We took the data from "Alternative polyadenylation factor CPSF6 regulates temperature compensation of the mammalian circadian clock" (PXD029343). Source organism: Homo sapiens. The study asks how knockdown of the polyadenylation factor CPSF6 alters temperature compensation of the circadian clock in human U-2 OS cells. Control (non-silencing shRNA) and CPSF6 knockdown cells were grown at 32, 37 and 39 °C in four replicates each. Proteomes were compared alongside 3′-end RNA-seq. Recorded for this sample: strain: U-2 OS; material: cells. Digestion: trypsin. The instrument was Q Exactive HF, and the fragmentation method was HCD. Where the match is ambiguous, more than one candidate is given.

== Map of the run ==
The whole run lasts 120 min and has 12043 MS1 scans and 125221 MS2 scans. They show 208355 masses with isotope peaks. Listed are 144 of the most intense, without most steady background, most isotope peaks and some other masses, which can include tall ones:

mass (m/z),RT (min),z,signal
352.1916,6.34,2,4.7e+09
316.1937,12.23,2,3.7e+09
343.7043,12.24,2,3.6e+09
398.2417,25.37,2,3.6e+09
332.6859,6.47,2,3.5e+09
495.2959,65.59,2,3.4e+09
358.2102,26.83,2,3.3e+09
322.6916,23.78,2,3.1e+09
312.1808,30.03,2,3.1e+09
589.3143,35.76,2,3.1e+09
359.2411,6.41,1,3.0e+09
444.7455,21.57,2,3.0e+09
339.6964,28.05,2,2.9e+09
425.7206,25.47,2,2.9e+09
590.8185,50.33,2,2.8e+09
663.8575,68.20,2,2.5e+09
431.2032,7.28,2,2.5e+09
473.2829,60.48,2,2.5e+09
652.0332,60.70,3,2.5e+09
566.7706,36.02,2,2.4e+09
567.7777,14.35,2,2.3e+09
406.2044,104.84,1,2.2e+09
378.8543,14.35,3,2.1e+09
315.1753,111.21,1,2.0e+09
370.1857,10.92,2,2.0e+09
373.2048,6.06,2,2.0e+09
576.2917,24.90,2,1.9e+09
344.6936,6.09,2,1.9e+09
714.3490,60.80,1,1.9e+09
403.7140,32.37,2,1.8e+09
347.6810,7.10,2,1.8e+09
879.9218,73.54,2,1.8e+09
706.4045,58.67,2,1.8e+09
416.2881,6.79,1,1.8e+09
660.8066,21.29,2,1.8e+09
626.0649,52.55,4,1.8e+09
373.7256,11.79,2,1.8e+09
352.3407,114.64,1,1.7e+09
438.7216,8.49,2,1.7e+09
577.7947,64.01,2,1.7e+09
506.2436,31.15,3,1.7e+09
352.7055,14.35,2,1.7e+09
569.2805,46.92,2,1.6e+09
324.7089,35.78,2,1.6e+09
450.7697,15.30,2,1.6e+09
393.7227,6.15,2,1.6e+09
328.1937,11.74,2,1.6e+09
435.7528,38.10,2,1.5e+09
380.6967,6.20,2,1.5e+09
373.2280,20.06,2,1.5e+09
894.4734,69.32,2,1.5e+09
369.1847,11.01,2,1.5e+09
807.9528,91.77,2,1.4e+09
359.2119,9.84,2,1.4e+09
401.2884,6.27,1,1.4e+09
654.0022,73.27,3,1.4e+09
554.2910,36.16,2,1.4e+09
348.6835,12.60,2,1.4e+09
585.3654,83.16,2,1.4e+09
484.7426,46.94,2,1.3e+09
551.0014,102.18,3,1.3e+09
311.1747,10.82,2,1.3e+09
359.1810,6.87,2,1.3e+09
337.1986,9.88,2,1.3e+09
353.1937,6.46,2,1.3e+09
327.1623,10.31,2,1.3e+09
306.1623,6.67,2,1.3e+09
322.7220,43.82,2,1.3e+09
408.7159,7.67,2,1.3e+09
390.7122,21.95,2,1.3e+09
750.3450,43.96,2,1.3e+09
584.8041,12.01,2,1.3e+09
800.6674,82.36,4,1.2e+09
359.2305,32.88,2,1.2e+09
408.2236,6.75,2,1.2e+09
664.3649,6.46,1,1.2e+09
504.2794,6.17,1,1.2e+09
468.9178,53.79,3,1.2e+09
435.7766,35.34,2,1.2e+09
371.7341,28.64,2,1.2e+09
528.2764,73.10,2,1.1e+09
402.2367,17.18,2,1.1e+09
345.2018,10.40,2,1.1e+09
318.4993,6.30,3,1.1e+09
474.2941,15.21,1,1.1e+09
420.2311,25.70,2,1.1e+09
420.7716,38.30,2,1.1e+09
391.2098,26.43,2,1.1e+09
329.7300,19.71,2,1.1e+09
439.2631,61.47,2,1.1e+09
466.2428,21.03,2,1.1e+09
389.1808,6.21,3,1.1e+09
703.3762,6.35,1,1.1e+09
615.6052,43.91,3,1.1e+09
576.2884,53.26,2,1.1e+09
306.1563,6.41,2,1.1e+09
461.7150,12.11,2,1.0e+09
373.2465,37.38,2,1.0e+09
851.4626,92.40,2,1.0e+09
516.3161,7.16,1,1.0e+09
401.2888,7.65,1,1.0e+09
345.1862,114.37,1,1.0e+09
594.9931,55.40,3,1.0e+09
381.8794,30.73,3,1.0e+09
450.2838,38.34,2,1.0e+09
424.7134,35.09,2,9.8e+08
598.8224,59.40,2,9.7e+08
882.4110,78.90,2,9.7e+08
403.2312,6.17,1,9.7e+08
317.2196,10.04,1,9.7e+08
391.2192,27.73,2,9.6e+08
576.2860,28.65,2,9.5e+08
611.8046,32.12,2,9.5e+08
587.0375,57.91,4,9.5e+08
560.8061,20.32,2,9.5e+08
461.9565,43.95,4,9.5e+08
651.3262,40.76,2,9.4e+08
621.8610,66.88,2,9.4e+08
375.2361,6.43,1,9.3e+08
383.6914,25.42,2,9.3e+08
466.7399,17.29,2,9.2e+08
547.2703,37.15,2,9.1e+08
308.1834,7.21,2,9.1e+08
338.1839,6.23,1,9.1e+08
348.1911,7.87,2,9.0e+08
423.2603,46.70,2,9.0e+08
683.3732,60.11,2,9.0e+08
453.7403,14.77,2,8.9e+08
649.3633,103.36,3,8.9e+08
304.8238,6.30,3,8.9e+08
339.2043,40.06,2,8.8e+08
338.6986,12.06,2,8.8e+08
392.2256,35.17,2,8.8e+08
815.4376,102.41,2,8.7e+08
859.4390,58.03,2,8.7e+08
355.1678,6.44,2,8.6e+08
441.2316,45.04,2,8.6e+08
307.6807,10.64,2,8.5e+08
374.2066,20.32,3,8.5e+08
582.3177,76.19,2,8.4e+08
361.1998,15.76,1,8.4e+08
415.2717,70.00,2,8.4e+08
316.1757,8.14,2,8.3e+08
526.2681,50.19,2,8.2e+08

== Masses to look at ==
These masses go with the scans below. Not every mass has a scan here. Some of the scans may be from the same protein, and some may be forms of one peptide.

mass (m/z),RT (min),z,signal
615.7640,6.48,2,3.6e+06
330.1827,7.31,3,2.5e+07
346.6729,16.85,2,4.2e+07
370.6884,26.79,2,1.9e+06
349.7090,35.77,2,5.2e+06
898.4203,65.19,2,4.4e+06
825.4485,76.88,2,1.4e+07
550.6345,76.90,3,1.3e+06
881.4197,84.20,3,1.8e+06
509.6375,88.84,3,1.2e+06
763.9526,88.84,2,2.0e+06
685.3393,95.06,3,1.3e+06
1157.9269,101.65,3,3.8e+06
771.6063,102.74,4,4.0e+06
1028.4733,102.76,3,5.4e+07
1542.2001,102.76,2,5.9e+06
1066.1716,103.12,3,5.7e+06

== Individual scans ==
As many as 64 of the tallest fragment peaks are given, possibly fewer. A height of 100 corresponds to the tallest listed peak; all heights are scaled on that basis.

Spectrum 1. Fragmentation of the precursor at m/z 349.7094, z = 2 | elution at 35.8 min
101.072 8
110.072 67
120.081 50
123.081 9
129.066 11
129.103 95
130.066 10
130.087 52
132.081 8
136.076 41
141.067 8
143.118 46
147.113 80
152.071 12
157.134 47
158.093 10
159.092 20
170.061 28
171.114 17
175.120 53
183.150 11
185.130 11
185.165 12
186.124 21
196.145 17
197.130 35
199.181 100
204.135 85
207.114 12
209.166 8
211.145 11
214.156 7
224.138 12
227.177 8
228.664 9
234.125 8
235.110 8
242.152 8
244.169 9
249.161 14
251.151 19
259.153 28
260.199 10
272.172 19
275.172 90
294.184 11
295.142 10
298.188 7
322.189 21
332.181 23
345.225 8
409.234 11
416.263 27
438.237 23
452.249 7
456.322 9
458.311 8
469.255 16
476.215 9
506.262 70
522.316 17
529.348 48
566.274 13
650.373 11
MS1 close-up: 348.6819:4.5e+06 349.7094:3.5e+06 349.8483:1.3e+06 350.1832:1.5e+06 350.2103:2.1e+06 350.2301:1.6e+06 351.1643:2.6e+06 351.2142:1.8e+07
Fragment assignments: none
Match: no confident match

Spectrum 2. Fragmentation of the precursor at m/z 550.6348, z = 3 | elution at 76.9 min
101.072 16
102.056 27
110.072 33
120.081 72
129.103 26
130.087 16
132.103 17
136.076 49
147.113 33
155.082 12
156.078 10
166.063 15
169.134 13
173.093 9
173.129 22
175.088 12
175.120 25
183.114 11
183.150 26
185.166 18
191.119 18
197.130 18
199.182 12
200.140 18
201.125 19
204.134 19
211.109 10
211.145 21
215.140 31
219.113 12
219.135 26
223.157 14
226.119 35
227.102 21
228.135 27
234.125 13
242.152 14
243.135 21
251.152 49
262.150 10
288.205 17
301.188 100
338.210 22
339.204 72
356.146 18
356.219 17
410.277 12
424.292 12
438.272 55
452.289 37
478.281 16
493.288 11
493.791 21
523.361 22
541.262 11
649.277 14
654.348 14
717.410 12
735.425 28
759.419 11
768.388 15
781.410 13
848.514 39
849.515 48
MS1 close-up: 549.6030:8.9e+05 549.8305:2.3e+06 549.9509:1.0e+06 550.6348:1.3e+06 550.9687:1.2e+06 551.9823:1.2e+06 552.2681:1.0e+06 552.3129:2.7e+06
Fragment assignments: y1 147.113 | y2 204.134 | y3 301.188 | b2 243.135 | b3 356.219 | y1-H2O 129.103 | y1-NH3 130.087 | y10-NH3^2 541.262 | b3-H2O 338.210 | a1 102.056 | a2 215.140 | imm Y 136.076
Match: ELLVPLTSSM[Oxidation]YVPGK (fairly high, 90%)
Source protein: Prefoldin subunit 5 (PFDN5, Q99471)

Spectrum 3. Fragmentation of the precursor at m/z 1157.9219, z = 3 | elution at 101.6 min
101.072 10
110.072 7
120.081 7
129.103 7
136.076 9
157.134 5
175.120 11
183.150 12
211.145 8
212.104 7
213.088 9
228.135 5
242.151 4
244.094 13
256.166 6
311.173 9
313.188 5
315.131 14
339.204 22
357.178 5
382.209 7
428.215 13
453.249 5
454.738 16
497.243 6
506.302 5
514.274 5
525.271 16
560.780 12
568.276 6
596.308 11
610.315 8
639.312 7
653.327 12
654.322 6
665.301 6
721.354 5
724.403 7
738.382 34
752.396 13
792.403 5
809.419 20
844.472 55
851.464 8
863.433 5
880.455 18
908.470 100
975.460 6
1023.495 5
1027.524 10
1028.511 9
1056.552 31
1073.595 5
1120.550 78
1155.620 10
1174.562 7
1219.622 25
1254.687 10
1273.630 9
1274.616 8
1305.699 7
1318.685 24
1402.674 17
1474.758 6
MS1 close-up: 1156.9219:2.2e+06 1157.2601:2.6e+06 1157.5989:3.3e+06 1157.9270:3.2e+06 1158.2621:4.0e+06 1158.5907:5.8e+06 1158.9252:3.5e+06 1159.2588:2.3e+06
Fragment assignments: y1 175.120 | y8 908.470 | y8^2 454.738 | y9 1023.495 | y10 1120.550 | y10^2 560.780 | y11 1219.622 | y11^2 610.315 | y12 1318.685 | b3 313.188 | b4 428.215 | b5 525.271 | b6 639.312 | b7 738.382 | b8 809.419 | b9 880.455 | b10 1027.524 | b11 1174.562 | b12 1273.630 | b13 1402.674 | y8-CH4SO 844.472 | y10-CH4SO 1056.552 | y11-CH4SO 1155.620 | y12-CH4SO 1254.687 | b7-NH3 721.354 | b9-NH3 863.433 | a2 157.134 | internal PI-CO 183.150 | internal PI 211.145 | internal PN 212.104 | internal DP 213.088 | internal AGV 228.135 | internal LQ 242.151 | internal QD 244.094 | internal GVV 256.166 | internal PNV 311.173 | internal QGE 315.131 | internal PIQ 339.204 | internal LQD 357.178 | internal PNVA 382.209 | internal PNVAA 453.249 | internal PIQGEA 596.308 | imm Q 101.072 | imm F 120.081 | imm Y 136.076
Match: ALQDPNVAAFM[Oxidation]VEPIQGEAGVVVPDPGYLM[Oxidation]GVR (high, 99%)
Source protein: Ornithine aminotransferase, mitochondrial (OAT, P04181)

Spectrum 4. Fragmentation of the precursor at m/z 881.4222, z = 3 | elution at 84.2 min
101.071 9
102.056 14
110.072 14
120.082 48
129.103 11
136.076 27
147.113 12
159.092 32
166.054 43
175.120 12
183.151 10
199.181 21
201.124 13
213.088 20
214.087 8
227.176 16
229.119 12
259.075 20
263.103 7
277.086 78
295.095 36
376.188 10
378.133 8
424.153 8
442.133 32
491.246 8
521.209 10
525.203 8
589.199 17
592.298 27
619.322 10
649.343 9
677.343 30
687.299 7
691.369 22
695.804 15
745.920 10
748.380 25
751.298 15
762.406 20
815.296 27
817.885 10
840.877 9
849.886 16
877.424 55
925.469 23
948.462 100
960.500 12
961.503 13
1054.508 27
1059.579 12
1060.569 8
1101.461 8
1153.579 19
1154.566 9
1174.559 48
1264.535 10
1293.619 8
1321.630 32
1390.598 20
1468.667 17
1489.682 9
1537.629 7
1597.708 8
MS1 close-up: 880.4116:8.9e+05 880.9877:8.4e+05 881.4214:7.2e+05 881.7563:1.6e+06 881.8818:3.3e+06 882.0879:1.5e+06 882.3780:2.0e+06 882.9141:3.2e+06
Fragment assignments: y1 147.113 | y4 491.246 | y5 592.298 | y6 691.369 | y7 762.406 | y8 925.469 | y9 1054.508 | y10 1153.579 | y16^2 877.424 | b2 263.103 | b3 376.188 | b12 1390.598 | b12^2 695.804 | b13 1489.682 | y1-H2O 129.103 | b12-NH3^2 687.299 | precursor^2 1321.630 | imm Q 101.071 | imm E 102.056 | imm H 110.072 | imm F 120.082 | imm Y 136.076
Match: FDLVYHNEN[Deamidated]GAEVVEYAVTQESK (medium, 80%) or FDLVYHN[Deamidated]ENGAEVVEYAVTQESK (very low, 10%)
The fragments leave the site open.
Source protein: Coilin (COIL, P38432)

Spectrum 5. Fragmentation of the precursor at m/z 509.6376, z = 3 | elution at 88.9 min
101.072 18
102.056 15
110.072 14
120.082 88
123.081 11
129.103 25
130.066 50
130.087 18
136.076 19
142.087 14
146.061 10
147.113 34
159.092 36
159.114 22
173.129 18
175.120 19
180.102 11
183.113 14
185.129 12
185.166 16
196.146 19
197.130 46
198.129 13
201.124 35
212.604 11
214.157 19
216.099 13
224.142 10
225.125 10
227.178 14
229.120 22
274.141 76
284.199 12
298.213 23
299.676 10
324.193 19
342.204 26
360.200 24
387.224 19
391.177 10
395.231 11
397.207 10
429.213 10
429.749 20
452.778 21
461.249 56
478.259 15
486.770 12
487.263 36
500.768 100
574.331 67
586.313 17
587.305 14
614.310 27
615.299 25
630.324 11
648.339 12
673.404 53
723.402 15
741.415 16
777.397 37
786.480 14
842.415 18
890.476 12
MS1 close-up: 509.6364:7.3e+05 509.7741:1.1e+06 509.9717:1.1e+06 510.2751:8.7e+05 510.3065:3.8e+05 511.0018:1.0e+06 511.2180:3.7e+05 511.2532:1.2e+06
Fragment assignments: y1 175.120 | y3 360.200 | y4 461.249 | y5 574.331 | y6 673.404 | y7 786.480 | b2 229.120 | b3 342.204 | b7 741.415 | b3-H2O 324.193 | b4-H2O 395.231 | b7-H2O 723.402 | a1 102.056 | a2 201.124 | internal VLA 284.199 | imm Q 101.072
Match: EVLASQLLVLTGQR (high, 99%)
Source protein: Rab3 GTPase-activating protein non-catalytic subunit (RAB3GAP2, Q9H2M9)

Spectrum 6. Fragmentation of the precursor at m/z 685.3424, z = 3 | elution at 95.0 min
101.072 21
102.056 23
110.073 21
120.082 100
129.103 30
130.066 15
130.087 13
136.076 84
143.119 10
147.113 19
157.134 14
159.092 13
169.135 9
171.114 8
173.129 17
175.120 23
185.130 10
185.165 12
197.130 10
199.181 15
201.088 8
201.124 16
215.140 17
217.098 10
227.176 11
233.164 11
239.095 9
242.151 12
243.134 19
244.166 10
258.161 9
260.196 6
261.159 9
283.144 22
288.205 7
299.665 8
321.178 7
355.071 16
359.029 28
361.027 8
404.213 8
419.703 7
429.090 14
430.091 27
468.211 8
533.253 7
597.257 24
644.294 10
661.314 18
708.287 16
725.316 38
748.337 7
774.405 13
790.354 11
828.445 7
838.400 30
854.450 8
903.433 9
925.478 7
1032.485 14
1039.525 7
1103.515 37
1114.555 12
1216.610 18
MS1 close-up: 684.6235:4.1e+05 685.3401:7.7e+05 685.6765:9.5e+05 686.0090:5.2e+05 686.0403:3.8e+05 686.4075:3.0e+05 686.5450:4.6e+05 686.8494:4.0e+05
Fragment assignments: y1 147.113 | y3 321.178 | y4 468.211 | y5 597.257 | y6 725.316 | y7 838.400 | y7^2 419.703 | b5 661.314 | b6 790.354 | b7 903.433 | b8 1032.485 | b9 1103.515 | b10 1216.610 | y1-H2O 129.103 | y1-NH3 130.087 | y4-CH4SO 404.213 | y6-NH3 708.287 | y7-CH4SO 774.405 | a2 283.144 | internal AL-CO 157.134 | internal AL 185.130 | internal LL-CO 199.181 | internal EA 201.088 | internal EL-CO 215.140 | internal LL 227.176 | internal LQ 242.151 | internal EL 243.134 | imm Q 101.072 | imm E 102.056 | imm H 110.073 | imm F 120.082 | imm Y 136.076
Match: YFNVHELEALLQEM[Oxidation]SSK (high, 99%)
Source protein: Transport and Golgi organization protein 1 homolog (MIA3, Q5JRA6)

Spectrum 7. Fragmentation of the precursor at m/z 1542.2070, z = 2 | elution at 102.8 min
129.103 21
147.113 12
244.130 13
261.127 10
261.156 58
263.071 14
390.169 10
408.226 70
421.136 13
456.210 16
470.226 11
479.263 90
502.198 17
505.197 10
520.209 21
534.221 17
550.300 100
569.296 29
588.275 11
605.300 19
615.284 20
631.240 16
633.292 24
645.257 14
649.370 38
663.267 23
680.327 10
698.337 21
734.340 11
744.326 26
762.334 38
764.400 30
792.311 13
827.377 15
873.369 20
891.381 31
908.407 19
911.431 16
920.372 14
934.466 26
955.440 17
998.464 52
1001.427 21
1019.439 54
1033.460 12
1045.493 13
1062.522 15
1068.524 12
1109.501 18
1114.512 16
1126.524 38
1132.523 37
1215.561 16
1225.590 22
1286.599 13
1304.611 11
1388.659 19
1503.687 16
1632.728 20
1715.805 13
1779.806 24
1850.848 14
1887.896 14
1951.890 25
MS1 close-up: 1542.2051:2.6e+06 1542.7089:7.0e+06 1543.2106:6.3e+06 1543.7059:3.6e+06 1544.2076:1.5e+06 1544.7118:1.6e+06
Fragment assignments: y1 147.113 | y2 261.156 | y3 408.226 | y4 479.263 | y5 550.300 | y6 649.370 | y7 764.400 | y8 911.431 | y9 998.464 | y10 1126.524 | y11 1225.590 | y12 1388.659 | y13 1503.687 | y14 1632.728 | y15 1779.806 | y16 1850.848 | y17 1951.890 | b5 520.209 | b6 633.292 | b7 762.334 | b8 891.381 | b9 1019.439 | b10 1132.523 | b12 1304.611 | y2-NH3 244.130 | y9-CH4SO 934.466 | y10-CH4SO 1062.522 | y10-NH3 1109.501 | y15-CH4SO 1715.805 | b5-CH4SO 456.210 | b5-H2O 502.198 | b6-CH4SO 569.296 | b6-H2O 615.284 | b7-CH4SO 698.337 | b7-H2O 744.326 | b8-CH4SO 827.377 | b8-H2O 873.369 | b9-CH4SO 955.440 | b9-H2O 1001.427 | b10-CH4SO 1068.524 | b10-H2O 1114.512 | b11-H2O 1215.561 | b12-H2O 1286.599 | a2 129.103 | a6 605.300 | a7 734.340 | internal M[Oxidation]L 261.127 | internal DM[Oxidation] 263.071 | internal M[Oxidation]LE 390.169 | internal DM[Oxidation]LE 505.197
Match: VGTDM[Oxidation]LEEQITAFEDYVQSM[Oxidation]DVAAFNK (high, 98%)
Source protein: Elongation factor 1-beta (EEF1B2, P24534)

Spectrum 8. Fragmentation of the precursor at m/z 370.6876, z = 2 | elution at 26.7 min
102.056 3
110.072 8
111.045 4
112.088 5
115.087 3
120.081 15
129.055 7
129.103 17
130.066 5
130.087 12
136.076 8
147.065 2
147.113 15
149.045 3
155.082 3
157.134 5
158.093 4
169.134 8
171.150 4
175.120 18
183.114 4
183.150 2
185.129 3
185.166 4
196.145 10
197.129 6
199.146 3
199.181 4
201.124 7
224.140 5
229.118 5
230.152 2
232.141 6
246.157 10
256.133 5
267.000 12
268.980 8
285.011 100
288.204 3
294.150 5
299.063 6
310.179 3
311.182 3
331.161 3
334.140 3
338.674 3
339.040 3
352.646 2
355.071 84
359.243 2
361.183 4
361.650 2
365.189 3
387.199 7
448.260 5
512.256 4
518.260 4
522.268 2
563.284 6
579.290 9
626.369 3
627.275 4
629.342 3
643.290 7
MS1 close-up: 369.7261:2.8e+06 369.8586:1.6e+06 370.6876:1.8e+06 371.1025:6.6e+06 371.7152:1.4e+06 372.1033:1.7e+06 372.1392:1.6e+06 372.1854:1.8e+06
Fragment assignments: none
Match: no reliable match

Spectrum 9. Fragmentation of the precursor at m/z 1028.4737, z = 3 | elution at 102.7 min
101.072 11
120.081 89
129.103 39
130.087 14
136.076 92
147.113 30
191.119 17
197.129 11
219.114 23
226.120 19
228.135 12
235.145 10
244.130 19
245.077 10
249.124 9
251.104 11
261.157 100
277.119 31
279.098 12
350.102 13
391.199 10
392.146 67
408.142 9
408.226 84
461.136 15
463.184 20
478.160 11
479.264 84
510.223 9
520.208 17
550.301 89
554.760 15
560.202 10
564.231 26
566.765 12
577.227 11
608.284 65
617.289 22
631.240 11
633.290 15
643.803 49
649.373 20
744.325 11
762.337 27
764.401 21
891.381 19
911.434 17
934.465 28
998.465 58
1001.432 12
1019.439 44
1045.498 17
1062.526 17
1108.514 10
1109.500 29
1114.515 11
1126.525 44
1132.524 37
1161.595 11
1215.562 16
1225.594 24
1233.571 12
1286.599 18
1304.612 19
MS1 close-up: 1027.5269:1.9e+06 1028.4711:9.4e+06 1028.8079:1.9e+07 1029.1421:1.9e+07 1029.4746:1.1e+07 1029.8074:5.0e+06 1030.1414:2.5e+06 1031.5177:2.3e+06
Same neutral mass as scan 7, in a different charge state and at about the same time. Shared peaks include scan 7's y4, y5, y6, y7, y8, y9, y10 and y11.
Fragment assignments: y1 147.113 | y2 261.157 | y3 408.226 | y4 479.264 | y5 550.301 | y6 649.373 | y7 764.401 | y8 911.434 | y9 998.465 | y10 1126.525 | y11 1225.594 | b5 520.208 | b6 633.290 | b7 762.337 | b8 891.381 | b9 1019.439 | b10 1132.524 | b11 1233.571 | b12 1304.612 | y1-NH3 130.087 | y2-NH3 244.130 | y3-NH3 391.199 | y9-CH4SO 934.465 | y10-CH4SO 1062.526 | y10-H2O 1108.514 | y10-NH3 1109.500 | y10-H2O^2 554.760 | y11-CH4SO 1161.595 | b7-H2O 744.325 | b9-H2O 1001.432 | b10-H2O 1114.515 | b11-H2O 1215.562 | b12-H2O 1286.599 | a2 129.103 | internal AF-CO 191.119 | internal AF 219.114 | internal VQ 228.135 | internal ED 245.077 | internal FE-CO 249.124 | internal DY-CO 251.104 | internal FE 277.119 | internal DY 279.098 | internal SM[Oxidation]D 350.102 | internal FED 392.146 | internal EDY 408.142 | internal AFED 463.184 | internal QSM[Oxidation]D 478.160 | imm Q 101.072 | imm F 120.081 | imm Y 136.076
Match: VGTDM[Oxidation]LEEQITAFEDYVQSM[Oxidation]DVAAFNK (high, 99%)
Source protein: Elongation factor 1-beta (EEF1B2, P24534)

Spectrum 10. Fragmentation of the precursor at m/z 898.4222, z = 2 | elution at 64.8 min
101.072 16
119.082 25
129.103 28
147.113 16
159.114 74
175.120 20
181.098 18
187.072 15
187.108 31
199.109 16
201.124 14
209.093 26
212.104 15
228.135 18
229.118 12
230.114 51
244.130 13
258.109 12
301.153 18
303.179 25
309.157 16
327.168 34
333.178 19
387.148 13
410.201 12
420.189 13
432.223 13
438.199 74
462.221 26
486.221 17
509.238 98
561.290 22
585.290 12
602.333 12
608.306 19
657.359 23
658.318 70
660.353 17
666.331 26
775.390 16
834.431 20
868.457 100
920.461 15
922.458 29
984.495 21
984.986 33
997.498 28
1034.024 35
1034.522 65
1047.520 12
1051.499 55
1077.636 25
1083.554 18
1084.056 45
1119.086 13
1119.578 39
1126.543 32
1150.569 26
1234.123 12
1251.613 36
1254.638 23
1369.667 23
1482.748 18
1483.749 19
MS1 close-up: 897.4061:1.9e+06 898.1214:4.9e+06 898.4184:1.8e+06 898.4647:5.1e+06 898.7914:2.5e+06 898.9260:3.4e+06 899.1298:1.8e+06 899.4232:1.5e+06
Fragment assignments: y1 147.113 | y3 333.178 | y4 462.221 | y5 561.290 | y6 660.353 | y7 775.390 | y8 922.458 | y9 1051.499 | y10 1150.569 | y11 1251.613 | b2 187.108 | b3 244.130 | y1-H2O 129.103 | a2 159.114
Match: SVGDGETVEFDVVEGEK (high, 99%)
Source protein: Y-box-binding protein 1 (YBX1, P67809) (or a close relative)
Looks chimeric with: EPTQAVVEEQVLDKEEPLPEEQR, charge 3, m/z 898.13; its peaks: y1 175.120 | y2 303.179 | y3 432.223 | y5 658.318 | y7 868.457 | y8 997.498 | y9 1126.543 | y10 1254.638 | y11 1369.667 | y12 1482.748

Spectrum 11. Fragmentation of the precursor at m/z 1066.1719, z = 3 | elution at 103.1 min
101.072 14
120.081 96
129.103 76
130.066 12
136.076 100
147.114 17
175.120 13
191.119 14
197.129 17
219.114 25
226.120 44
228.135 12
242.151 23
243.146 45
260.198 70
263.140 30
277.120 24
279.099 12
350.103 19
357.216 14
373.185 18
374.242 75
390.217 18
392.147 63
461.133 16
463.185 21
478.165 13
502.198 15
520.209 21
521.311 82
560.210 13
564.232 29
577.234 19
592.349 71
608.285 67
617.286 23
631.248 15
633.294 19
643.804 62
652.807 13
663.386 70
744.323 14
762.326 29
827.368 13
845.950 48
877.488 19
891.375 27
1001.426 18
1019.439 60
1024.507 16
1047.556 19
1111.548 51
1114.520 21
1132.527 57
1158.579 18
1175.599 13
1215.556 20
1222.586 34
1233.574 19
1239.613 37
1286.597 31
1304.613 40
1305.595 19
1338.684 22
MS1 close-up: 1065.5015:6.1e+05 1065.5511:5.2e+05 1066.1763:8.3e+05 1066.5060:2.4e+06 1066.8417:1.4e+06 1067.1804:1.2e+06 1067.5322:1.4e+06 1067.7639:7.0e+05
Compared with scan 7, this peptide measures about 113.09 Da heavier. Recurring here: scan 7's b5, b6, b8, b9, b10 and b12. Shifted by that mass: that scan's y2 to 374.242 (y3 here), y3 to 521.311 (y4 here), y4 to 592.349 (y5 here), y5 to 663.386 (y6 here), y7 to 877.488 (y8 here).
Fragment assignments: y2 260.198 | y3 374.242 | y4 521.311 | y5 592.349 | y6 663.386 | y8 877.488 | y9 1024.507 | y10 1111.548 | y11 1239.613 | y12 1338.684 | b5 520.209 | b6 633.294 | b8 891.375 | b9 1019.439 | b10 1132.527 | b11 1233.574 | b12 1304.613 | y3-NH3 357.216 | y10-CH4SO 1047.556 | y11-NH3 1222.586 | b5-H2O 502.198 | b7-H2O 744.323 | b9-H2O 1001.426 | b10-H2O 1114.520 | b11-H2O 1215.556 | b12-H2O 1286.597 | a2 129.103 | internal AF-CO 191.119 | internal AF 219.114 | internal VQ 228.135 | internal QI 242.151 | internal NK 243.146 | internal YV 263.140 | internal FE 277.120 | internal DY 279.099 | internal SM[Oxidation]D 350.103 | internal FNK 390.217 | internal FED 392.147 | internal AFED 463.185 | internal QSM[Oxidation]D 478.165 | imm Q 101.072 | imm F 120.081 | imm Y 136.076
Match: VGTDM[Oxidation]LEEQITAFEDYVQSM[Oxidation]DVAAFNKI (high, 99%)
Source protein: Elongation factor 1-beta (EEF1B2, P24534)

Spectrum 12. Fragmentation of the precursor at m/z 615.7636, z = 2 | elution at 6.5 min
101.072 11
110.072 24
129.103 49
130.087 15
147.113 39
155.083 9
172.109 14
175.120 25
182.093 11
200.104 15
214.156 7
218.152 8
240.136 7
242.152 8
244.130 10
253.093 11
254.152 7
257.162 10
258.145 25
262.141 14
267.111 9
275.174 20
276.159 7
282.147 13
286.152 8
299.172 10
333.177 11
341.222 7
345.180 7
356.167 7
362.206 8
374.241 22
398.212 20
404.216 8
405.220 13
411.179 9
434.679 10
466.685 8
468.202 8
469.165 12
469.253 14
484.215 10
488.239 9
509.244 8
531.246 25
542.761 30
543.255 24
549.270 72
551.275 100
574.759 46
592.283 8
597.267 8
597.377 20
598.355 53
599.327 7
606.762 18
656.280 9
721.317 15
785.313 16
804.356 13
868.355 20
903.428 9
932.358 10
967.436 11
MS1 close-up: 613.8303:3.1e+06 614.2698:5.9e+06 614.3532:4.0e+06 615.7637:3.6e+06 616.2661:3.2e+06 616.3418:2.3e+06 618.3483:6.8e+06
Fragment assignments: y1 147.113 | y2 275.174 | y3 362.206 | y5 656.280 | y6 785.313 | y7 932.358 | y7^2 466.685 | b2 200.104 | b3 299.172 | y1-H2O 129.103 | y1-NH3 130.087 | y2-H2O 257.162 | y2-NH3 258.145 | y3-NH3 345.180 | y7-CH4SO 868.355 | b2-H2O 182.093 | b3-NH3 282.147 | a1 101.072 | a2 172.109 | precursor-H2O^2 606.762
Match: QAVM[Oxidation]EM[Dioxidation]MSQK (low, 55%) or QAVM[Oxidation]EMM[Dioxidation]SQK (very low, 30%)
The fragments leave the site open.
Source protein: Prefoldin subunit 5 (PFDN5, Q99471)

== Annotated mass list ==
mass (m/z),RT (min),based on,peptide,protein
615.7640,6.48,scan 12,QAVM[Oxidation]EM[Dioxidation]MSQK (site uncertain),PFDN5
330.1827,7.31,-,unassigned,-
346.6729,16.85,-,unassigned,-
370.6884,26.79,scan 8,unassigned,-
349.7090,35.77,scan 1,unassigned,-
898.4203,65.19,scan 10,SVGDGETVEFDVVEGEK,YBX1 (or a close relative)
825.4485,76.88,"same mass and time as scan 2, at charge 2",ELLVPLTSSM[Oxidation]YVPGK,PFDN5
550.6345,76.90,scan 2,ELLVPLTSSM[Oxidation]YVPGK,PFDN5
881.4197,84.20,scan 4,FDLVYHNEN[Deamidated]GAEVVEYAVTQESK (site uncertain),COIL
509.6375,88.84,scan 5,EVLASQLLVLTGQR,RAB3GAP2
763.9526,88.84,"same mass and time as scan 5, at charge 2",EVLASQLLVLTGQR,RAB3GAP2
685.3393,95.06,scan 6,YFNVHELEALLQEM[Oxidation]SSK,MIA3
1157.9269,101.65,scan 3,ALQDPNVAAFM[Oxidation]VEPIQGEAGVVVPDPGYLM[Oxidation]GVR,OAT
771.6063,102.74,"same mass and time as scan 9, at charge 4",VGTDM[Oxidation]LEEQITAFEDYVQSM[Oxidation]DVAAFNK,EEF1B2
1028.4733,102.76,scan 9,VGTDM[Oxidation]LEEQITAFEDYVQSM[Oxidation]DVAAFNK,EEF1B2
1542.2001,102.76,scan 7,VGTDM[Oxidation]LEEQITAFEDYVQSM[Oxidation]DVAAFNK,EEF1B2
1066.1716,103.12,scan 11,VGTDM[Oxidation]LEEQITAFEDYVQSM[Oxidation]DVAAFNKI,EEF1B2

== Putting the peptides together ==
- Scans 2 and 12: 2 peptides of Prefoldin subunit 5 (PFDN5, Q99471). These scans cover residues 61-75 and 129-138 of its 154 residues.
- Scans 7, 9 and 11: 2 peptides of Elongation factor 1-beta (EEF1B2, P24534). These scans cover residues 198-225 of its 225 residues.